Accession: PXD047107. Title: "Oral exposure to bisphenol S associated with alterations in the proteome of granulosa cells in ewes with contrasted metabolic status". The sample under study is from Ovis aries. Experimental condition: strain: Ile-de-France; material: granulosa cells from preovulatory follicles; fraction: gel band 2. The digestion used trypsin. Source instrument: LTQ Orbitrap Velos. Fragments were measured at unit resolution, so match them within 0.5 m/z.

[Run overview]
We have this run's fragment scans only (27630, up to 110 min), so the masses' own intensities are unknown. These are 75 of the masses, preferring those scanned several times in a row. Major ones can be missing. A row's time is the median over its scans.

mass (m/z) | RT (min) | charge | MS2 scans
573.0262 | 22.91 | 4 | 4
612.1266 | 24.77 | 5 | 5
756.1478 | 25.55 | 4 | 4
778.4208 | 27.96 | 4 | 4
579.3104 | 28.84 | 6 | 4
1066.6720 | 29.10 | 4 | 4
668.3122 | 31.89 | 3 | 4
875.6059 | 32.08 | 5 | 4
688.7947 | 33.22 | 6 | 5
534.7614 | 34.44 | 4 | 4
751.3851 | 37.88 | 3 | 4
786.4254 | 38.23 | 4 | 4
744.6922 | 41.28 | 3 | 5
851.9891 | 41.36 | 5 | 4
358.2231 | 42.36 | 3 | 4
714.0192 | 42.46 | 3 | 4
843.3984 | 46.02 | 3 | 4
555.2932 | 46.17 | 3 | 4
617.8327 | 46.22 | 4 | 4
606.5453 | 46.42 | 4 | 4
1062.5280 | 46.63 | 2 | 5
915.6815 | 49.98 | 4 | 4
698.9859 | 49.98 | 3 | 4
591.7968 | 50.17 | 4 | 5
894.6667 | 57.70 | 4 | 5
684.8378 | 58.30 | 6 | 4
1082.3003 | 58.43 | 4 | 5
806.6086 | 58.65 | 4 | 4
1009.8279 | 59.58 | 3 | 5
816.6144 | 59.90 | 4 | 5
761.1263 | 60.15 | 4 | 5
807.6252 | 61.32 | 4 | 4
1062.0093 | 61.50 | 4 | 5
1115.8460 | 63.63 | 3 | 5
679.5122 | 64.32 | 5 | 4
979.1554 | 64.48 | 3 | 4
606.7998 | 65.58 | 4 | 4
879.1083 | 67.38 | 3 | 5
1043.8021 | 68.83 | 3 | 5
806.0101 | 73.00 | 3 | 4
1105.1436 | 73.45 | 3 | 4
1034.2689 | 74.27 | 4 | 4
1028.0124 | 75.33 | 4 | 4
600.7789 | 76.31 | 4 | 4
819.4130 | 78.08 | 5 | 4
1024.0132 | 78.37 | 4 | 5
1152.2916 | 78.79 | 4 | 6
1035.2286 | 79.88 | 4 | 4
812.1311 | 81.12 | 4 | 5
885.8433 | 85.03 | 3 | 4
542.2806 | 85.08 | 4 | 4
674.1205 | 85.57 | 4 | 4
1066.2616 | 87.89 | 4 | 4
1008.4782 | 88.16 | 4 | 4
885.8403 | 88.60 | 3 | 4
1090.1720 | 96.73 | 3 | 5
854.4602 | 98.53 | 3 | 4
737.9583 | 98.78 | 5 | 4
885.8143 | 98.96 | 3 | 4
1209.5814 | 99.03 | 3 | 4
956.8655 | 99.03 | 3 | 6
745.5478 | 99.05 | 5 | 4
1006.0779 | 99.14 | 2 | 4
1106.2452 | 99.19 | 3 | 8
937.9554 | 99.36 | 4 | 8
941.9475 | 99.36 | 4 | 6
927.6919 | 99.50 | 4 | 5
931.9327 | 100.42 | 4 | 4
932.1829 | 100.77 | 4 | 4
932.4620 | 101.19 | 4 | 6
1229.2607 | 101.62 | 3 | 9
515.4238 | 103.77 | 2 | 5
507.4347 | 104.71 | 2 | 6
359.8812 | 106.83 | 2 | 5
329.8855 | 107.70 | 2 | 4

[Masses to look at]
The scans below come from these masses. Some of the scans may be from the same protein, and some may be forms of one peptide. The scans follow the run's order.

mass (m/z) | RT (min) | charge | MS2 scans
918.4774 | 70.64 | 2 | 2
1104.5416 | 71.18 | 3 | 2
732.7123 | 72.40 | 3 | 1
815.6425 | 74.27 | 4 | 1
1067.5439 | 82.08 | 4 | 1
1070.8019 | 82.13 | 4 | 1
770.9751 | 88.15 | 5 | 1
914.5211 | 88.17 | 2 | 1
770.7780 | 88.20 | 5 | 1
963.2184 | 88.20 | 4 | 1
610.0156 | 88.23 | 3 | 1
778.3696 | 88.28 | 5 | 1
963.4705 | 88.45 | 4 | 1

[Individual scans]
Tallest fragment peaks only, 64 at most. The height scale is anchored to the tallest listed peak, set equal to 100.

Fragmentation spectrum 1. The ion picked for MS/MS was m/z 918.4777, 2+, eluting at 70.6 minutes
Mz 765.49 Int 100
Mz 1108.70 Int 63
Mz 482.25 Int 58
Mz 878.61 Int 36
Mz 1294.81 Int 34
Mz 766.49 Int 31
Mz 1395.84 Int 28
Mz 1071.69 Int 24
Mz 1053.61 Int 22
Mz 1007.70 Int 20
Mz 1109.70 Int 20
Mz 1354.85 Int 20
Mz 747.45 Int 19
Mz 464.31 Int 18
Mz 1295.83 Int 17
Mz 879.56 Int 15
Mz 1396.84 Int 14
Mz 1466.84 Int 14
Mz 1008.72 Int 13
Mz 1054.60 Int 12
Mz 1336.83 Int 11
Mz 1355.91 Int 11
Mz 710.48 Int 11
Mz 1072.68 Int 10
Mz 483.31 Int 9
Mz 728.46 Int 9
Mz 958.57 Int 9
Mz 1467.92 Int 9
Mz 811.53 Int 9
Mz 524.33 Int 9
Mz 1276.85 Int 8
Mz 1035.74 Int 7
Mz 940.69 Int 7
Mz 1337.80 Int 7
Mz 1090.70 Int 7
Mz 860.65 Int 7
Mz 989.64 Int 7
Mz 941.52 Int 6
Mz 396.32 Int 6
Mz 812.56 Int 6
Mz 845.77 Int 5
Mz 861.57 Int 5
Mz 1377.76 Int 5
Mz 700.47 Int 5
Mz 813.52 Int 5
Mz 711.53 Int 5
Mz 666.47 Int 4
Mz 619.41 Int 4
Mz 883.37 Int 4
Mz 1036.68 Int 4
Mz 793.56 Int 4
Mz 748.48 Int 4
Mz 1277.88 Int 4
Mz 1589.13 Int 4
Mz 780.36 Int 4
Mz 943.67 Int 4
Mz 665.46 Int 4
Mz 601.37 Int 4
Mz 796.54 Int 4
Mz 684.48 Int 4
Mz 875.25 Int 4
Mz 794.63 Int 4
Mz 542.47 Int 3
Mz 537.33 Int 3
Peptide: LGAQATWTELPWPHTK - 99%
Annotated peaks:
mz,ion
464.31,y4-H2O
482.25,y4
483.31,y4 iso1
524.33,b6-H2O
542.47,b6
700.47,a7
710.48,b7-H2O
728.46,b7
747.45,y6-H2O
765.49,y6
766.49,y6 iso1
811.53,b8-H2O
860.65,y7-H2O
878.61,y7
879.56,y7 iso1
940.69,b9-H2O
958.57,b9
989.64,y8-H2O
1007.70,y8
1008.72,y8 iso1
1053.61,b10-H2O
1071.69,b10
1072.68,b10 iso1
1090.70,y9-H2O
1108.70,y9
1109.70,y9 iso1
1276.85,y10-H2O
1277.88,y10-H2O iso1
1294.81,y10
1295.83,y10 iso1
1336.83,b12-H2O
1354.85,b12
1355.91,b12 iso1
1377.76,y11-H2O
1395.84,y11
1396.84,y11 iso1
1466.84,y12
1467.92,y12 iso1

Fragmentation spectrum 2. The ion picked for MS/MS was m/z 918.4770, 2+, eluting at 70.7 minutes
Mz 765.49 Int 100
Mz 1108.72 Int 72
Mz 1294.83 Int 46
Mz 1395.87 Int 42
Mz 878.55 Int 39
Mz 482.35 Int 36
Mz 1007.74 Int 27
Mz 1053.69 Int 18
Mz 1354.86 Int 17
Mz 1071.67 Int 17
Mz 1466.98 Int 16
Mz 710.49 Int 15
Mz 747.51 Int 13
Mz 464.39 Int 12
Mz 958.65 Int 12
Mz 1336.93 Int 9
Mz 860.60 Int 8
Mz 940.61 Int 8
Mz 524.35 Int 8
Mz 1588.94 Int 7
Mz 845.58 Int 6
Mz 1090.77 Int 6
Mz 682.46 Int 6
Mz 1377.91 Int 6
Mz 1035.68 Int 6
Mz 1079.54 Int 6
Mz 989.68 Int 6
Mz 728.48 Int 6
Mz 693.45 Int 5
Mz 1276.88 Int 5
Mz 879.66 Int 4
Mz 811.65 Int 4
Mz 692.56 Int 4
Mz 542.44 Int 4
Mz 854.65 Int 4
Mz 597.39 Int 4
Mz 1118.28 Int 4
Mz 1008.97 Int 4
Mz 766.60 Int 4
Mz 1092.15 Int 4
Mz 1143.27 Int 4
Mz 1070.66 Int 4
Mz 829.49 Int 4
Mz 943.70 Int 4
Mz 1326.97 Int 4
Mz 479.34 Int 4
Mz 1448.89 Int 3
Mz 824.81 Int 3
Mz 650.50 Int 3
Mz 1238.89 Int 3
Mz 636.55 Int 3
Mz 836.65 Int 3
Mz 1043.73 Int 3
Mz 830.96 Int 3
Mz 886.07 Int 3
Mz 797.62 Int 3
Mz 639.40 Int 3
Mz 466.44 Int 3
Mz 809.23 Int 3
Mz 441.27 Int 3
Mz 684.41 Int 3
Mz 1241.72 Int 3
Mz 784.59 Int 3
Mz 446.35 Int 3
Same precursor as scan 1 and at about the same time. Recurring here: scan 1's y4, y6, y7, y8, y9, y10, y11 and y12.
Peptide: LGAQATWTELPWPHTK - 99%
Annotated peaks:
mz,ion
441.27,b5
464.39,y4-H2O
482.35,y4
524.35,b6-H2O
542.44,b6
650.50,y5-H2O
710.49,b7-H2O
728.48,b7
747.51,y6-H2O
765.49,y6
766.60,y6 iso1
811.65,b8-H2O
829.49,b8
860.60,y7-H2O
878.55,y7
879.66,y7 iso1
940.61,b9-H2O
958.65,b9
989.68,y8-H2O
1007.74,y8
1043.73,a10
1053.69,b10-H2O
1071.67,b10
1090.77,y9-H2O
1108.72,y9
1276.88,y10-H2O
1294.83,y10
1336.93,b12-H2O
1354.86,b12
1377.91,y11-H2O
1395.87,y11
1448.89,y12-H2O
1466.98,y12
1588.94,b14

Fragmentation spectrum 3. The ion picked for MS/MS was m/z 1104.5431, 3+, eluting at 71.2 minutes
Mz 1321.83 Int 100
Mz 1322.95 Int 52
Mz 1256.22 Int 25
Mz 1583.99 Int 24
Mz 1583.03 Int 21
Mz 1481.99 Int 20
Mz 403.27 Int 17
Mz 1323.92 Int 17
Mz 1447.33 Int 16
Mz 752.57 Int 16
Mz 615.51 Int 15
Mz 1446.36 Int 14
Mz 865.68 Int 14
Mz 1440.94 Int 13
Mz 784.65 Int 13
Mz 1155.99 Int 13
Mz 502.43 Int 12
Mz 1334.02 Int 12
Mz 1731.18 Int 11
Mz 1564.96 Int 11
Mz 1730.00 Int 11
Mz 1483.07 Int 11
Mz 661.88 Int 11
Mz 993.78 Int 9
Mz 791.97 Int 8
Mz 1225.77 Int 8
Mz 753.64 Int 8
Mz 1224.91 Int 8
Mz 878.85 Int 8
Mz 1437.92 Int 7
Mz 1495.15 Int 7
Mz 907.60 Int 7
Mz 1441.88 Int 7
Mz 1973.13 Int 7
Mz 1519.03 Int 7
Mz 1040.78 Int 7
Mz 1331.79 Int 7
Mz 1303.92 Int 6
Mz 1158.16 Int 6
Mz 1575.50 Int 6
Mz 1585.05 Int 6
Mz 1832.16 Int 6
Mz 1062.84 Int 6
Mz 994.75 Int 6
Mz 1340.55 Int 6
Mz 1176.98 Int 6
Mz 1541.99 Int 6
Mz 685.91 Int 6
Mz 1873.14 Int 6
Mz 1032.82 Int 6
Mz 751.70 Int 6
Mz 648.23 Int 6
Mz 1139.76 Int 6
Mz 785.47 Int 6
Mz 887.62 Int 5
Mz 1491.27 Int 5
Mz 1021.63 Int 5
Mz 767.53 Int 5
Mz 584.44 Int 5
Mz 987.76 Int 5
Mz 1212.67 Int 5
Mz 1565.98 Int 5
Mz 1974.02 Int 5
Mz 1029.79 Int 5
Peptide: EFGSPQGVSLHSVDAAFTC(+57.02)PGSSQLHIVAGQK - 99%
Annotated peaks:
mz,ion
403.27,b4-H2O or y4
502.43,y5
584.44,y11++
615.51,y6
752.57,y7
753.64,y7 iso1
791.97,b16++ or y15++
993.78,y9
994.75,y9 iso1
1062.84,y10-H2O
1139.76,b11
1155.99,y22++
1224.91,y12
1303.92,y13-H2O
1321.83,y13
1322.95,y13 iso1
1334.02,y26++
1440.94,b14
1441.88,b14 iso1
1446.36,y28++ or b28-H2O++
1481.99,y14 or b29-H2O++
1564.96,y15-H2O
1730.00,y16 or b17
1973.13,b19-H2O

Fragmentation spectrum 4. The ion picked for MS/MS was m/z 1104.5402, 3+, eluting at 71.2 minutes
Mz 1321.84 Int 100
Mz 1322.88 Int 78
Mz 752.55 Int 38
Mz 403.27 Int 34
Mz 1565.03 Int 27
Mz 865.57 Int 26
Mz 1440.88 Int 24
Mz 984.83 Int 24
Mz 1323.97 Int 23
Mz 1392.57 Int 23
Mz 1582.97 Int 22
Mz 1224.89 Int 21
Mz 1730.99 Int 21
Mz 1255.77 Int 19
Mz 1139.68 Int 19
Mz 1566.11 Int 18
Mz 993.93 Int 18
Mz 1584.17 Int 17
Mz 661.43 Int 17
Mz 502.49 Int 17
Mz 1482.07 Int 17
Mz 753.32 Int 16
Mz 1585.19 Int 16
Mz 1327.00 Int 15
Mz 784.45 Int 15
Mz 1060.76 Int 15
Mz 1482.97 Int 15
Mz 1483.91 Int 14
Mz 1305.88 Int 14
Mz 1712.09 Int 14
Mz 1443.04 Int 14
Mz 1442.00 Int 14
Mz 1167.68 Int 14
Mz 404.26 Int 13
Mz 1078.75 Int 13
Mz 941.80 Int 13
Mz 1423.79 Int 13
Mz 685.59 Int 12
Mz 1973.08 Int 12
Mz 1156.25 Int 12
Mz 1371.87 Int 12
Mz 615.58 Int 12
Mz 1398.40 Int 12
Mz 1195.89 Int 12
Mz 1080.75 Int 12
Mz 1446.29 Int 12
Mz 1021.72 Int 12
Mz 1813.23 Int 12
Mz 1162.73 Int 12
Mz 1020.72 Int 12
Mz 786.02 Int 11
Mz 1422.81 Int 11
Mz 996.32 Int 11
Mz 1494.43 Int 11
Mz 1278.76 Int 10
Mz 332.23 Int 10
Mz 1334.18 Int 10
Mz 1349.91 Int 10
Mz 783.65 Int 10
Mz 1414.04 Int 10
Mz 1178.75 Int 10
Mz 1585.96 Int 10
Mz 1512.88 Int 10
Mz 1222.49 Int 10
The same precursor as scan 3 and at about the same time. Recurring here: scan 3's b11, b14, y5, y6, y7, y12 and y13.
Peptide: EFGSPQGVSLHSVDAAFTC(+57.02)PGSSQLHIVAGQK - 99%
Annotated peaks:
mz,ion
332.23,y3
403.27,y4
502.49,y5
615.58,y6
685.59,b7-H2O
752.55,y7
784.45,b8-H2O
996.32,b19++
1080.75,y10
1139.68,b11
1167.68,y11
1224.89,y12
1255.77,y24++
1321.84,y13
1322.88,y13 iso1
1422.81,b14-H2O
1423.79,b14-NH3
1440.88,b14
1442.00,b14 iso1
1446.29,y28++ or b28-H2O++
1482.07,y14 or b29-H2O++
1565.03,y15-H2O or b16-H2O
1582.97,y15 or b16
1973.08,b19-H2O

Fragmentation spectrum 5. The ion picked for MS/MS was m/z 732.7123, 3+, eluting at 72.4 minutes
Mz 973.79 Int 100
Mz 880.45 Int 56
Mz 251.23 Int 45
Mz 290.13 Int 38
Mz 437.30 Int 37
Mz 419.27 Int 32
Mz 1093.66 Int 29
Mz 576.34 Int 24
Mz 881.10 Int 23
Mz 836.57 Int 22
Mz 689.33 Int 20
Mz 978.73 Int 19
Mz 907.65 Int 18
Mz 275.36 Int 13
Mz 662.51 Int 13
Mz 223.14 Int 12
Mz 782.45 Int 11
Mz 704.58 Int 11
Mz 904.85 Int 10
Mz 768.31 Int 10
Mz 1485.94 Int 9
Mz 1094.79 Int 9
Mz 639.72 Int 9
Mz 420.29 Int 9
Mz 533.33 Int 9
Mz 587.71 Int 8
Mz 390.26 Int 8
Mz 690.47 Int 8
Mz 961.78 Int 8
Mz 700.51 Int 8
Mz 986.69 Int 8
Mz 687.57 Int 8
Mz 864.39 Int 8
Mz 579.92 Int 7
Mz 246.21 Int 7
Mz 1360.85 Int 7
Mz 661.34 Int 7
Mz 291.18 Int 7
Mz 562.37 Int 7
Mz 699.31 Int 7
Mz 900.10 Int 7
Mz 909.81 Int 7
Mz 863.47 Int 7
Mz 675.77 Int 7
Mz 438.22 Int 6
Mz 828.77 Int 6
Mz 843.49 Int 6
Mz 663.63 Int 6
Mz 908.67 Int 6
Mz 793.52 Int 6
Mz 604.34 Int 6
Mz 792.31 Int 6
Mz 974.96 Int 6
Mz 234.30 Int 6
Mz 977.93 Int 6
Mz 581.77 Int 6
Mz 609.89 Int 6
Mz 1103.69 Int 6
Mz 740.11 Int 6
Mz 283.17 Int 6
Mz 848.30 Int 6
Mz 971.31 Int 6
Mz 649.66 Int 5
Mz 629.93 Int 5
Peptide: HLWPQGPSTVDAAFLWDKK - 99%
Annotated peaks:
mz,ion
223.14,a2
251.23,b2
275.36,y2
390.26,y3
437.30,b3
438.22,b3 iso1
576.34,y4
609.89,b11++
649.66,y17+++
662.51,b5
663.63,b5 iso1
689.33,y5
690.47,y5 iso1
768.31,y14++
836.57,y6
880.45,y16++
907.65,y7
908.67,y7 iso1
961.78,b17++
973.79,y17++
978.73,y8
1093.66,y9
1094.79,y9 iso1
1103.69,b10
1360.85,b13

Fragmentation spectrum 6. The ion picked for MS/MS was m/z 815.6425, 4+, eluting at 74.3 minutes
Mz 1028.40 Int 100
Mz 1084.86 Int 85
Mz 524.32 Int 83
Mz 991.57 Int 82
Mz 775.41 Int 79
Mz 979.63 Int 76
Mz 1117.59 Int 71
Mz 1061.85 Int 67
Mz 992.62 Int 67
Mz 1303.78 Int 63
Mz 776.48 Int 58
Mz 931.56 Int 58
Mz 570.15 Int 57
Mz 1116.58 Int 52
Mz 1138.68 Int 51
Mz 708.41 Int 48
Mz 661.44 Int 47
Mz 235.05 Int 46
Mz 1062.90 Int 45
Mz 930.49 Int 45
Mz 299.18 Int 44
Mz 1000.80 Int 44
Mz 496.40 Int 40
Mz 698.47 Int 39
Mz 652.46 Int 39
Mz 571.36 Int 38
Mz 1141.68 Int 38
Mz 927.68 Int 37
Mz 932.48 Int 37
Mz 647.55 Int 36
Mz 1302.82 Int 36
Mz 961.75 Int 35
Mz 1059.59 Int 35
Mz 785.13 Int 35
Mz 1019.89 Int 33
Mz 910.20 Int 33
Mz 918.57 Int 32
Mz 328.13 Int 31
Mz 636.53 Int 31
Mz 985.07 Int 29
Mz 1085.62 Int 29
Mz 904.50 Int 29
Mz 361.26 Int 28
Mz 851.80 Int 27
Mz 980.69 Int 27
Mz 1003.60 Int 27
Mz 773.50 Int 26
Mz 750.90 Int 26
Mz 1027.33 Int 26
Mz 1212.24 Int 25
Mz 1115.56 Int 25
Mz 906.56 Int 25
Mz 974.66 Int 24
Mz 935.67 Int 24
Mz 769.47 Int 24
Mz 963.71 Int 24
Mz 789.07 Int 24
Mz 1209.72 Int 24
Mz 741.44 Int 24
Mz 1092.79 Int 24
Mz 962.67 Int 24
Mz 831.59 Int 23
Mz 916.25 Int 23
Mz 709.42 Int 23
Peptide: C(+71.04)SPHLVLSALLSDNHGATYAFSENHYWR - 70%
Annotated peaks:
mz,ion
361.26,y2
496.40,b4
524.32,y3
661.44,y4
708.41,b6
709.42,b6 iso1
775.41,y5
785.13,y20+++
851.80,y22+++
904.50,y6
935.67,b18-H2O++
974.66,y7-NH3
979.63,b9
980.69,b9 iso1
991.57,y7
992.62,y7 iso1
1028.40,y17++
1061.85,b20++
1084.86,y18++
1092.79,b10
1138.68,y8
1209.72,y9

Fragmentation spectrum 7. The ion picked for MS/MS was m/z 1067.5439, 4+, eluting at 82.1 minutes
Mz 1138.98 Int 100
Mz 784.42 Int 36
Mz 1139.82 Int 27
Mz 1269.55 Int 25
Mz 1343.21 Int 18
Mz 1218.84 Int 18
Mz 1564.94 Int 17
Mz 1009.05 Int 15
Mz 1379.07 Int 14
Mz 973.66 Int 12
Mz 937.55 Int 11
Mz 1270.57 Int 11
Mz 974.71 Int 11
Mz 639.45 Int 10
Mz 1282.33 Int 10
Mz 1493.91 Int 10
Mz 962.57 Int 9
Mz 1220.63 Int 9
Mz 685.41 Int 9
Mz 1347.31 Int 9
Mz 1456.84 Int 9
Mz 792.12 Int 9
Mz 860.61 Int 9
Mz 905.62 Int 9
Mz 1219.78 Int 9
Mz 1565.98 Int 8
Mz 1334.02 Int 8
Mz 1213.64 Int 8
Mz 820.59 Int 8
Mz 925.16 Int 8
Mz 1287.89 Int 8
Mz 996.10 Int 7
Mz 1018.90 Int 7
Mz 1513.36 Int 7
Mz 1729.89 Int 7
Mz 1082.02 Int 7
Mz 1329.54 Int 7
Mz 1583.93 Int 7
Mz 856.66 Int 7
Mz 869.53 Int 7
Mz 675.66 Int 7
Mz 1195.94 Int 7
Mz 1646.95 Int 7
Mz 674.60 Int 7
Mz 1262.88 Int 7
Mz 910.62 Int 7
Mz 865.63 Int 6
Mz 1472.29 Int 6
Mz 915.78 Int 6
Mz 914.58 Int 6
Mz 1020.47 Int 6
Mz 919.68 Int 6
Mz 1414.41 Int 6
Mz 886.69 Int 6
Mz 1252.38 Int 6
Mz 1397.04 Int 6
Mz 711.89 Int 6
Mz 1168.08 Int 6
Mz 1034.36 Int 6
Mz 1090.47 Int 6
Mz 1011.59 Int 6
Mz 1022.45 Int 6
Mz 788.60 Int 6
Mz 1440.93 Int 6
Peptide: EFGSPQGVSLHSVDAAFTC(+57.02)PGSSQ(+0.98)LHIVAGQKLWWLDLK - 45% or EFGSPQGVSLHSVDAAFTC(+57.02)PGSSQLHIVAGQ(+0.98)KLWWLDLK - 25% or EFGSPQGVSLHSVDAAFTC(+57.02)PGSSQLHIVAGQKLWWLDLK via the M+1 peak - 10%
Annotated peaks (first sequence):
mz,ion
674.60,y5
685.41,b7-H2O
784.42,b8-H2O
792.12,b16++
860.61,y6
865.63,b17++
910.62,y15++
973.66,y7
996.10,b19++
1018.90,y17++
1138.98,y20++
1343.21,y23++
1379.07,y24++
1414.41,y25++
1440.93,b14
1456.84,y12
1493.91,b15-H2O
1564.94,y28++ or b16-H2O
1583.93,b31++
1729.89,b17

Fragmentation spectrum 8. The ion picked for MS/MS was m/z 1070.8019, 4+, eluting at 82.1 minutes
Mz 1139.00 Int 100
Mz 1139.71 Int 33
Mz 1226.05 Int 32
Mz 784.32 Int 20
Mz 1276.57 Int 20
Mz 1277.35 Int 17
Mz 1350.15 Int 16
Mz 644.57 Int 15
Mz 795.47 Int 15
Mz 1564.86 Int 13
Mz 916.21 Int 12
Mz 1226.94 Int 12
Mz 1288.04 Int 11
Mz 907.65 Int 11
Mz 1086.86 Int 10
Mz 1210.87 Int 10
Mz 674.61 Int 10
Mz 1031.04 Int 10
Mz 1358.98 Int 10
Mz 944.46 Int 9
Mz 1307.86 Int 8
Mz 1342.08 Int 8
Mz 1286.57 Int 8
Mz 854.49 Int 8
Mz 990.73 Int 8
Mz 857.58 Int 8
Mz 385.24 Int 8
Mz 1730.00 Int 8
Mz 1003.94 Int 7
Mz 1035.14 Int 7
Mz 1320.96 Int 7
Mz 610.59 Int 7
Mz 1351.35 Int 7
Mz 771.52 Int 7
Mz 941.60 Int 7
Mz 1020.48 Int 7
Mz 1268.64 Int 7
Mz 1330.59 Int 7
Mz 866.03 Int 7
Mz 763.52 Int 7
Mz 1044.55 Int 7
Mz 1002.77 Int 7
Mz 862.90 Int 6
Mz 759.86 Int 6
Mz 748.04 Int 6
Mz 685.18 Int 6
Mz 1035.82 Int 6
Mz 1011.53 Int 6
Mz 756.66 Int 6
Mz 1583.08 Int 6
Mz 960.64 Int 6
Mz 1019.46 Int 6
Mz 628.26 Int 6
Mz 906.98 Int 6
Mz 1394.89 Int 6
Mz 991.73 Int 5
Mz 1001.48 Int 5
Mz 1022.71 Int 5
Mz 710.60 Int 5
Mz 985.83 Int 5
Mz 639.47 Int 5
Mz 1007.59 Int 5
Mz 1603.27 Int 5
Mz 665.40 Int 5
Peptide: EFGSPQGVSLHSVDAAFTC(+71.04)PGSSQLHIVAGQKLWWLDLK - 35%
Annotated peaks:
mz,ion
674.61,y5
756.66,b15++
784.32,b8-H2O
916.21,b18++
1002.77,b10
1139.00,y20++
1139.71,b11
1226.05,y21++
1276.57,y22++
1288.04,b25++
1307.86,b13-H2O
1350.15,y23++
1564.86,b16-H2O
1583.08,b16
1730.00,b17

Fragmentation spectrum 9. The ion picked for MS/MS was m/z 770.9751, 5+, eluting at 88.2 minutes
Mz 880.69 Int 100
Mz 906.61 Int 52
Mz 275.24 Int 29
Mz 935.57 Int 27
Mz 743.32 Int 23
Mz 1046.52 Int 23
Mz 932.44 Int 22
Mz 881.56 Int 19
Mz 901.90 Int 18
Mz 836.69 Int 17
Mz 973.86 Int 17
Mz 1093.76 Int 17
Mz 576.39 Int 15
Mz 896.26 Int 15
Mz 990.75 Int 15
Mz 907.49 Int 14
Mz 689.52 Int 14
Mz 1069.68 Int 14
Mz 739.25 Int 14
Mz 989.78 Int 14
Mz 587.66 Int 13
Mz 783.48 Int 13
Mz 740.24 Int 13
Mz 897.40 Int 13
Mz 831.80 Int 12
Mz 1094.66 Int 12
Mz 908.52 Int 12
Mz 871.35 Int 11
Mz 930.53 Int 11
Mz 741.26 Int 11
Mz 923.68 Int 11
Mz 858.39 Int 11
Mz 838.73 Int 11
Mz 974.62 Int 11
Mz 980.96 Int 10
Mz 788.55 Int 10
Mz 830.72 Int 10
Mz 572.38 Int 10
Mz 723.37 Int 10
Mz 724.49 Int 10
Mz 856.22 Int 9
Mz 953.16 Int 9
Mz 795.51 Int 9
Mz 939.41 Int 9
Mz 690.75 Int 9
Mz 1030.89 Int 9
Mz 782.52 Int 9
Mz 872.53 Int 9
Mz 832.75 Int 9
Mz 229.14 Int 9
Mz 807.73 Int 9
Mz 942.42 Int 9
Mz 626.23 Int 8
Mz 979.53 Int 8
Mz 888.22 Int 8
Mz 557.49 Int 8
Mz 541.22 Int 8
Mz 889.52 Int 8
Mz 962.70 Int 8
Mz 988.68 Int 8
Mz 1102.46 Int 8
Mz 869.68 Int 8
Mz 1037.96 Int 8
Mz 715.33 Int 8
Against scan 5, the neutral mass is about 1654.72 Da heavier. Recurring here: that scan's y2, y4, y5, y6, y9 and y16++.
Peptide: LDSSQDGWHSWLIEHLWPQ(+0.98)GPSTVDAAFLWDKK - 50% or LDSSQ(+0.98)DGWHSWLIEHLWPQGPSTVDAAFLWDKK - 20% or LDSSQDGWHSWLIEHLWPQGPSTVDAAFLWDKK via the M+1 peak - 20%
The 1 Da shift has two readings: isotope or deamidation.
Annotated peaks (first sequence):
mz,ion
229.14,b2
275.24,y2
557.49,b10++
576.39,y4
689.52,y5
836.69,y6
871.35,b8-H2O
880.69,y16++
889.52,b8
953.16,b16++
1030.89,y18++
1037.96,b17-NH3++
1093.76,y9

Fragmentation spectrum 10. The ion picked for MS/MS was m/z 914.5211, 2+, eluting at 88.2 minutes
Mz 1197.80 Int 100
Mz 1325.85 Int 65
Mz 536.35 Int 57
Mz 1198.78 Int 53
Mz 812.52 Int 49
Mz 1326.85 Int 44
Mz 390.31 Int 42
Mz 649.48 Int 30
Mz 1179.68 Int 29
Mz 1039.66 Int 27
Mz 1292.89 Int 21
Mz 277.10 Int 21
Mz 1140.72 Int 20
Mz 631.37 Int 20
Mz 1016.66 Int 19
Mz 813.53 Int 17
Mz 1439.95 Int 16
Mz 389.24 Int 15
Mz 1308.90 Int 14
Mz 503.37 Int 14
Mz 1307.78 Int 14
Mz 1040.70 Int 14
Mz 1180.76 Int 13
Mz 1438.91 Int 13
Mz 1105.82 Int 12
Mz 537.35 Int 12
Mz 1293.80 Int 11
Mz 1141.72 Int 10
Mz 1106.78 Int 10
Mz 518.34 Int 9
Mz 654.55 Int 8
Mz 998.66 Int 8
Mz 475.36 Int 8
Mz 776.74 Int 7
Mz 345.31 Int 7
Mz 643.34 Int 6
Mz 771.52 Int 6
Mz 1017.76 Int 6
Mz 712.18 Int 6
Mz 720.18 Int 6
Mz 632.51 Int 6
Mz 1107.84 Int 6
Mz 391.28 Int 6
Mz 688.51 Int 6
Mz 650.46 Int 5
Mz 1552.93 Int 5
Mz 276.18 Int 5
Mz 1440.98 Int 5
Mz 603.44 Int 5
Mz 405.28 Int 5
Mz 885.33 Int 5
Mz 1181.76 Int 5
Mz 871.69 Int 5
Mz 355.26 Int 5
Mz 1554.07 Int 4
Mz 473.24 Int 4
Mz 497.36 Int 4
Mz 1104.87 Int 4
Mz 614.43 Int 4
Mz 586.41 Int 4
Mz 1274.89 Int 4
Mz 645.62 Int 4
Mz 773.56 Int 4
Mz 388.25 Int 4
Peptide: LYLIQGTQVYIFLTR - 99%
Annotated peaks:
mz,ion
276.18,y2
277.10,b2
389.24,y3
390.31,b3
391.28,b3 iso1
475.36,a4
503.37,b4
518.34,y4-H2O
536.35,y4
537.35,y4 iso1
603.44,a5
614.43,b5-NH3
631.37,b5
649.48,y5
650.46,y5 iso1
654.55,y11-H2O++
688.51,b6
720.18,y12++
771.52,b7-H2O
776.74,y13++
812.52,y6
813.53,y6 iso1
998.66,b9-H2O
1016.66,b9
1017.76,b9 iso1
1039.66,y8
1040.70,y8 iso1
1140.72,y9
1141.72,y9 iso1
1179.68,b10
1180.76,b10 iso1
1197.80,y10
1198.78,y10 iso1
1274.89,b11-H2O
1292.89,b11
1293.80,b11 iso1
1307.78,y11-H2O
1325.85,y11
1326.85,y11 iso1
1438.91,y12
1439.95,b12
1440.98,b12 iso1
1552.93,b13
1554.07,b13 iso1

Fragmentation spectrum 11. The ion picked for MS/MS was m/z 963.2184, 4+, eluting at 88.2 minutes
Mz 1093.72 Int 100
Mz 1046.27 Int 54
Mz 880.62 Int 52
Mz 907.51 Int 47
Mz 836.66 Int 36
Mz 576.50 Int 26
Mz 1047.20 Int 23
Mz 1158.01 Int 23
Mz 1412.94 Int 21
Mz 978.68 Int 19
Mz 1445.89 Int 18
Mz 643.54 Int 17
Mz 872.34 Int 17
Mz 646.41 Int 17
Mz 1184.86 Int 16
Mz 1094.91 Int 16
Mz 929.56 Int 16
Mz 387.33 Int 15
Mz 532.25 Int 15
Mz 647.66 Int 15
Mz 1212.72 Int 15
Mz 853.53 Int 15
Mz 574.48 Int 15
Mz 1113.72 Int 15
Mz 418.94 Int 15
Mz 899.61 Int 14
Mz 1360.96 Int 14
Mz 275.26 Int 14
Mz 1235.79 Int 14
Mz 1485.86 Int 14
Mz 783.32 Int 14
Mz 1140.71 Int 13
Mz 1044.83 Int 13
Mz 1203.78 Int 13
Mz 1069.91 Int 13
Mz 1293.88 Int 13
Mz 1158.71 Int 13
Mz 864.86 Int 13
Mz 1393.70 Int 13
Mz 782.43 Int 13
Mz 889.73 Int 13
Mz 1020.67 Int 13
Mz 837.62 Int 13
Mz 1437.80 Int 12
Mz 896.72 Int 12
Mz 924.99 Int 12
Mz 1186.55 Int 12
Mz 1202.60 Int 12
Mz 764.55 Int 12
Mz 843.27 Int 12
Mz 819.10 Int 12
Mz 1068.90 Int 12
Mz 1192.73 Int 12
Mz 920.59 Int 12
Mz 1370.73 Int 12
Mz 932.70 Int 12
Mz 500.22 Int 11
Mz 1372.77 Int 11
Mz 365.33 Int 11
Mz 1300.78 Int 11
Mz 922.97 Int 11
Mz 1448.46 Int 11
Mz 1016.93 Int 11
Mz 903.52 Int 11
Against scan 5, the neutral mass is about 1653.73 Da heavier. Shared peaks include scan 5's y2, y4, y6, y7, y8, y9 and y16++.
Peptide: LDSSQDGWHSWLIEHLWPQGPSTVDAAFLWDKK - 99%
Annotated peaks:
mz,ion
275.26,y2
418.94,y6++
576.50,y4
646.41,b6
836.66,y6
837.62,y6 iso1
853.53,b22+++
880.62,y16++
896.72,b15++
907.51,y7
978.68,y8
1046.27,b17++
1093.72,y9
1113.72,b10
1158.71,b19++
1192.73,y10
1293.88,y11
1412.94,y24++

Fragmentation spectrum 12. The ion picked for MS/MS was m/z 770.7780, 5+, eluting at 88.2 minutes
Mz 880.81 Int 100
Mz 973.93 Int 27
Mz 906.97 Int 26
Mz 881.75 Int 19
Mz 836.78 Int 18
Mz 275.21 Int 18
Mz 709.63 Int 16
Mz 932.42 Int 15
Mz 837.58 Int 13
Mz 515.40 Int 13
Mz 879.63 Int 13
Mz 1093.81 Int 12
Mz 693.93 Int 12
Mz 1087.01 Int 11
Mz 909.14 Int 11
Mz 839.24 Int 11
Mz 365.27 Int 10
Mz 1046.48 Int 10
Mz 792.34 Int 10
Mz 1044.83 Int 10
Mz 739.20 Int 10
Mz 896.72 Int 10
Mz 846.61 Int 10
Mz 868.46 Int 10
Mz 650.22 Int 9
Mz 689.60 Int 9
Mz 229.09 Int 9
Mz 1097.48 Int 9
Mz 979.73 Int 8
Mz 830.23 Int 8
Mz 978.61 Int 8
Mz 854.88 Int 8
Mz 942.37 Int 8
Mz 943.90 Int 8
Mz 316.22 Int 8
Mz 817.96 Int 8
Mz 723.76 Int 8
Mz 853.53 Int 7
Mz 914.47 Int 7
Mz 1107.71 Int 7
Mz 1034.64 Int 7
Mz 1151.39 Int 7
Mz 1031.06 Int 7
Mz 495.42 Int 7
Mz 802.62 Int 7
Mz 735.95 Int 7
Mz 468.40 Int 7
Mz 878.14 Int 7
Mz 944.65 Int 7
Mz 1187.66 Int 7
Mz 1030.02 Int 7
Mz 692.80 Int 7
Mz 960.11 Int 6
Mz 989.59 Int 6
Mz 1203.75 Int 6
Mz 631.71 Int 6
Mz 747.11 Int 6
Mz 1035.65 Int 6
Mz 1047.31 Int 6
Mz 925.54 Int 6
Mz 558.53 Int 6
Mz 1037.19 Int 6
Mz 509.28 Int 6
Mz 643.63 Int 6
Same neutral mass as scan 11, in a different charge state and at about the same time. The peaks in common include scan 11's b15++, b17++, y2, y6, y8, y9 and y16++.
Peptide: LDSSQDGWHSWLIEHLWPQGPSTVDAAFLWDKK - 90%
Annotated peaks:
mz,ion
229.09,b2
275.21,y2
316.22,b3
558.53,y4-H2O
689.60,y5
836.78,y6
880.81,y16++
896.72,b15++
973.93,y17++
978.61,y8
1046.48,b17++
1093.81,y9

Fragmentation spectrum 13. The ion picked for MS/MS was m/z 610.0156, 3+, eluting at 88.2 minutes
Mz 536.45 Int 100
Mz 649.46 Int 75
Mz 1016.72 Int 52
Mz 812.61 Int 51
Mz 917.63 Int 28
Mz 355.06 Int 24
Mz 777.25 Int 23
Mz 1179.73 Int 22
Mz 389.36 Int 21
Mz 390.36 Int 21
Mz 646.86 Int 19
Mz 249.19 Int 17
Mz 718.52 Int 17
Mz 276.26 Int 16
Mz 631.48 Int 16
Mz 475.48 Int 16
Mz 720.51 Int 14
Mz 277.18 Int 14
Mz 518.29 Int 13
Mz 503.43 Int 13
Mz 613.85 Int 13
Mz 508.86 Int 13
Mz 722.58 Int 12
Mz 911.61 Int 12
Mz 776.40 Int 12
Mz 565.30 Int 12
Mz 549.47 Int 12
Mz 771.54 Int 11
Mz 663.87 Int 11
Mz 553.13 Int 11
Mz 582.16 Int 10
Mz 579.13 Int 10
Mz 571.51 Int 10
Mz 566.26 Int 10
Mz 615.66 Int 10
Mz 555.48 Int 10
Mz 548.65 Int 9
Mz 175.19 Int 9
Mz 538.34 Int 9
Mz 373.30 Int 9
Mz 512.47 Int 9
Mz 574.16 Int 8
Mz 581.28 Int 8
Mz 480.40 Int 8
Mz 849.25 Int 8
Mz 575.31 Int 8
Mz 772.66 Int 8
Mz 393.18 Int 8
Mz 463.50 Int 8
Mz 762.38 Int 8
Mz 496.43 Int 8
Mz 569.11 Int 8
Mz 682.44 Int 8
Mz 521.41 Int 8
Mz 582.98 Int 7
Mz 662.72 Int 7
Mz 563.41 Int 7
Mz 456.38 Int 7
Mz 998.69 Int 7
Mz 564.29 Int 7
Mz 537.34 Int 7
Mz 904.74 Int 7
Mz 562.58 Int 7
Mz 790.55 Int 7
Same neutral mass as scan 10, in a different charge state and at about the same time. The peaks in common include that scan's b5, b9, b10, y2, y3, y4, y5 and y6.
Peptide: LYLIQGTQVYIFLTR - 99%
Annotated peaks:
mz,ion
175.19,y1
249.19,a2
276.26,y2
389.36,y3
456.38,y7++
503.43,b4
508.86,b9++
536.45,y4
537.34,y4 iso1
631.48,b5
646.86,b11++
649.46,y5
771.54,b7-H2O
777.25,b13++
812.61,y6
849.25,y14-H2O++
911.61,y7
917.63,b8
998.69,b9-H2O
1016.72,b9
1179.73,b10

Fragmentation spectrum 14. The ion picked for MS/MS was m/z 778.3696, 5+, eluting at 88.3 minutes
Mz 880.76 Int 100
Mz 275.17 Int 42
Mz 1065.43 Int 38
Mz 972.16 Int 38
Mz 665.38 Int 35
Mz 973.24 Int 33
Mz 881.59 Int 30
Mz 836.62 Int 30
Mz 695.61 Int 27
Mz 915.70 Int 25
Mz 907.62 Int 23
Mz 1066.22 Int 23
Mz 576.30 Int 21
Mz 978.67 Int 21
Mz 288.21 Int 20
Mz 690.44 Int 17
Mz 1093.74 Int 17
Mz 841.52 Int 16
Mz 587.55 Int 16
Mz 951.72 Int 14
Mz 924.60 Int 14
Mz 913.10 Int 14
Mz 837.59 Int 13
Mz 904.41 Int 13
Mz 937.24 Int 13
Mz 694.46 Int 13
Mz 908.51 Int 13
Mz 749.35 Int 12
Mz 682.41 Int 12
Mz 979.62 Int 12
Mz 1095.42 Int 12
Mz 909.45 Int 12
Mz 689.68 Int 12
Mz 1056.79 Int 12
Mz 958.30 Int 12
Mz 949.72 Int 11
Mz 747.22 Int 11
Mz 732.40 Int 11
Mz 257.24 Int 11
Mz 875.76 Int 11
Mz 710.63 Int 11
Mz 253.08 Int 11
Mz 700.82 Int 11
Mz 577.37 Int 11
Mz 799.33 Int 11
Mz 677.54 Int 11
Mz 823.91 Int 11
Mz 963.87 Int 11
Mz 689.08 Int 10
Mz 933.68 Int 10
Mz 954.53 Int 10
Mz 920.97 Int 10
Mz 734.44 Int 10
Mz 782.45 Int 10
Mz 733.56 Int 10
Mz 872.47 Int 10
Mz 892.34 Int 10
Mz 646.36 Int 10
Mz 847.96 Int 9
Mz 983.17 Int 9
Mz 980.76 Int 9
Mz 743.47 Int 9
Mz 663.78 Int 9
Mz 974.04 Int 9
Peptide: not identified

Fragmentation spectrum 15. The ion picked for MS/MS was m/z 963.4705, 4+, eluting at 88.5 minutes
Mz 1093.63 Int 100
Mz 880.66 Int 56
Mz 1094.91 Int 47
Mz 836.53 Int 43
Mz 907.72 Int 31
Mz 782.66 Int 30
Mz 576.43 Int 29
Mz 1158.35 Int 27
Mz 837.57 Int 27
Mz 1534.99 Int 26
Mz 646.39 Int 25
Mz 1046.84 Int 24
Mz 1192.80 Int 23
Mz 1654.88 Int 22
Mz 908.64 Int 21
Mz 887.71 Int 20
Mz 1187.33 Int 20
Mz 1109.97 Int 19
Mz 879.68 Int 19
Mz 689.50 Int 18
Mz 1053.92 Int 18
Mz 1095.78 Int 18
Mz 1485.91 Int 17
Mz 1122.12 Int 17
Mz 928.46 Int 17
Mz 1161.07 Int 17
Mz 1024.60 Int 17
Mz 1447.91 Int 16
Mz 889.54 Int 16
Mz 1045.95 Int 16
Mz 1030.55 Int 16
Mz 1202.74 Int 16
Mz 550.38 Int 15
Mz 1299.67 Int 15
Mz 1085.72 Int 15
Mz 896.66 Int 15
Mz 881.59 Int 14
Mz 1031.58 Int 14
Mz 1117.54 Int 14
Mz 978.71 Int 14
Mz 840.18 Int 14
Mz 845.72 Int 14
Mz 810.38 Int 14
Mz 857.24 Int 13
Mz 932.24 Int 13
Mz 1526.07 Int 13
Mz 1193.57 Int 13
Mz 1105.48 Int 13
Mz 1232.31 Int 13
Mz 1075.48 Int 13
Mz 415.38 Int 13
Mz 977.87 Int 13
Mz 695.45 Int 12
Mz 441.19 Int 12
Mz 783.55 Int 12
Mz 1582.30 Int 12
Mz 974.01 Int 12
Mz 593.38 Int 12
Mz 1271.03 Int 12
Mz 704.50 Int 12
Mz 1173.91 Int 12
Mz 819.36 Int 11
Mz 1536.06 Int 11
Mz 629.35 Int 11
Peptide: LDSSQDGWHSWLIEHLWPQ(+0.98)GPSTVDAAFLWDKK - 50% or LDSSQDGWHSWLIEHLWPQGPSTVDAAFLWDKK via the M+1 peak - 35%
The 1 Da shift has two readings: isotope or deamidation.
Annotated peaks (first sequence):
mz,ion
576.43,y4
629.35,b6-NH3
646.39,b6
689.50,y5
836.53,y6
837.57,y6 iso1
880.66,y16++
889.54,b8
896.66,b15++
907.72,y7
908.64,y7 iso1
974.01,y17++
978.71,y8
1030.55,y18++
1045.95,b17++
1085.72,b18-H2O++
1093.63,y9
1094.91,b18++
1192.80,y10
1299.67,b11
1534.99,y14
1536.06,y14 iso1
1654.88,b14

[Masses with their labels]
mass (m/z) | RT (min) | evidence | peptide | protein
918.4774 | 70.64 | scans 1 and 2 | LGAQATWTELPWPHTK | HPX
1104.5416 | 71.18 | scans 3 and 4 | EFGSPQGVSLHSVDAAFTC(+57.02)PGSSQLHIVAGQK | HPX
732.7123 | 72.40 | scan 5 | HLWPQGPSTVDAAFLWDKK | HPX
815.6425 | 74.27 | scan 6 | C(+71.04)SPHLVLSALLSDNHGATYAFSENHYWR (uncertain) | HPX, if the peptide is right
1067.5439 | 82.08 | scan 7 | EFGSPQGVSLHSVDAAFTC(+57.02)PGSSQ(+0.98)LHIVAGQKLWWLDLK (modification uncertain) | HPX
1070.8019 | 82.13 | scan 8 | EFGSPQGVSLHSVDAAFTC(+71.04)PGSSQLHIVAGQKLWWLDLK (only a guess) | HPX, if the peptide is right
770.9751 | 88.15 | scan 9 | LDSSQDGWHSWLIEHLWPQ(+0.98)GPSTVDAAFLWDKK (uncertain) | HPX
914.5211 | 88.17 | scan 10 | LYLIQGTQVYIFLTR | HPX
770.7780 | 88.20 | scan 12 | LDSSQDGWHSWLIEHLWPQGPSTVDAAFLWDKK | HPX
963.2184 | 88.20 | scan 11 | LDSSQDGWHSWLIEHLWPQGPSTVDAAFLWDKK | HPX
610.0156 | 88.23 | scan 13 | LYLIQGTQVYIFLTR | HPX
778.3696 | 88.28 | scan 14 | unlabelled | -
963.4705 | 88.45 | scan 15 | LDSSQDGWHSWLIEHLWPQ(+0.98)GPSTVDAAFLWDKK (only a guess) | HPX, if the peptide is right

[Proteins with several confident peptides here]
- Scans 1, 2, 3, 4, 5, 7, 9, 10, 11, 12 and 13: 6 peptides of Hemopexin (HPX, A0AC11BH07). These scans cover residues 278-325 and 341-395 of its 459 residues. Scans 6, 8 and 15 may belong here too.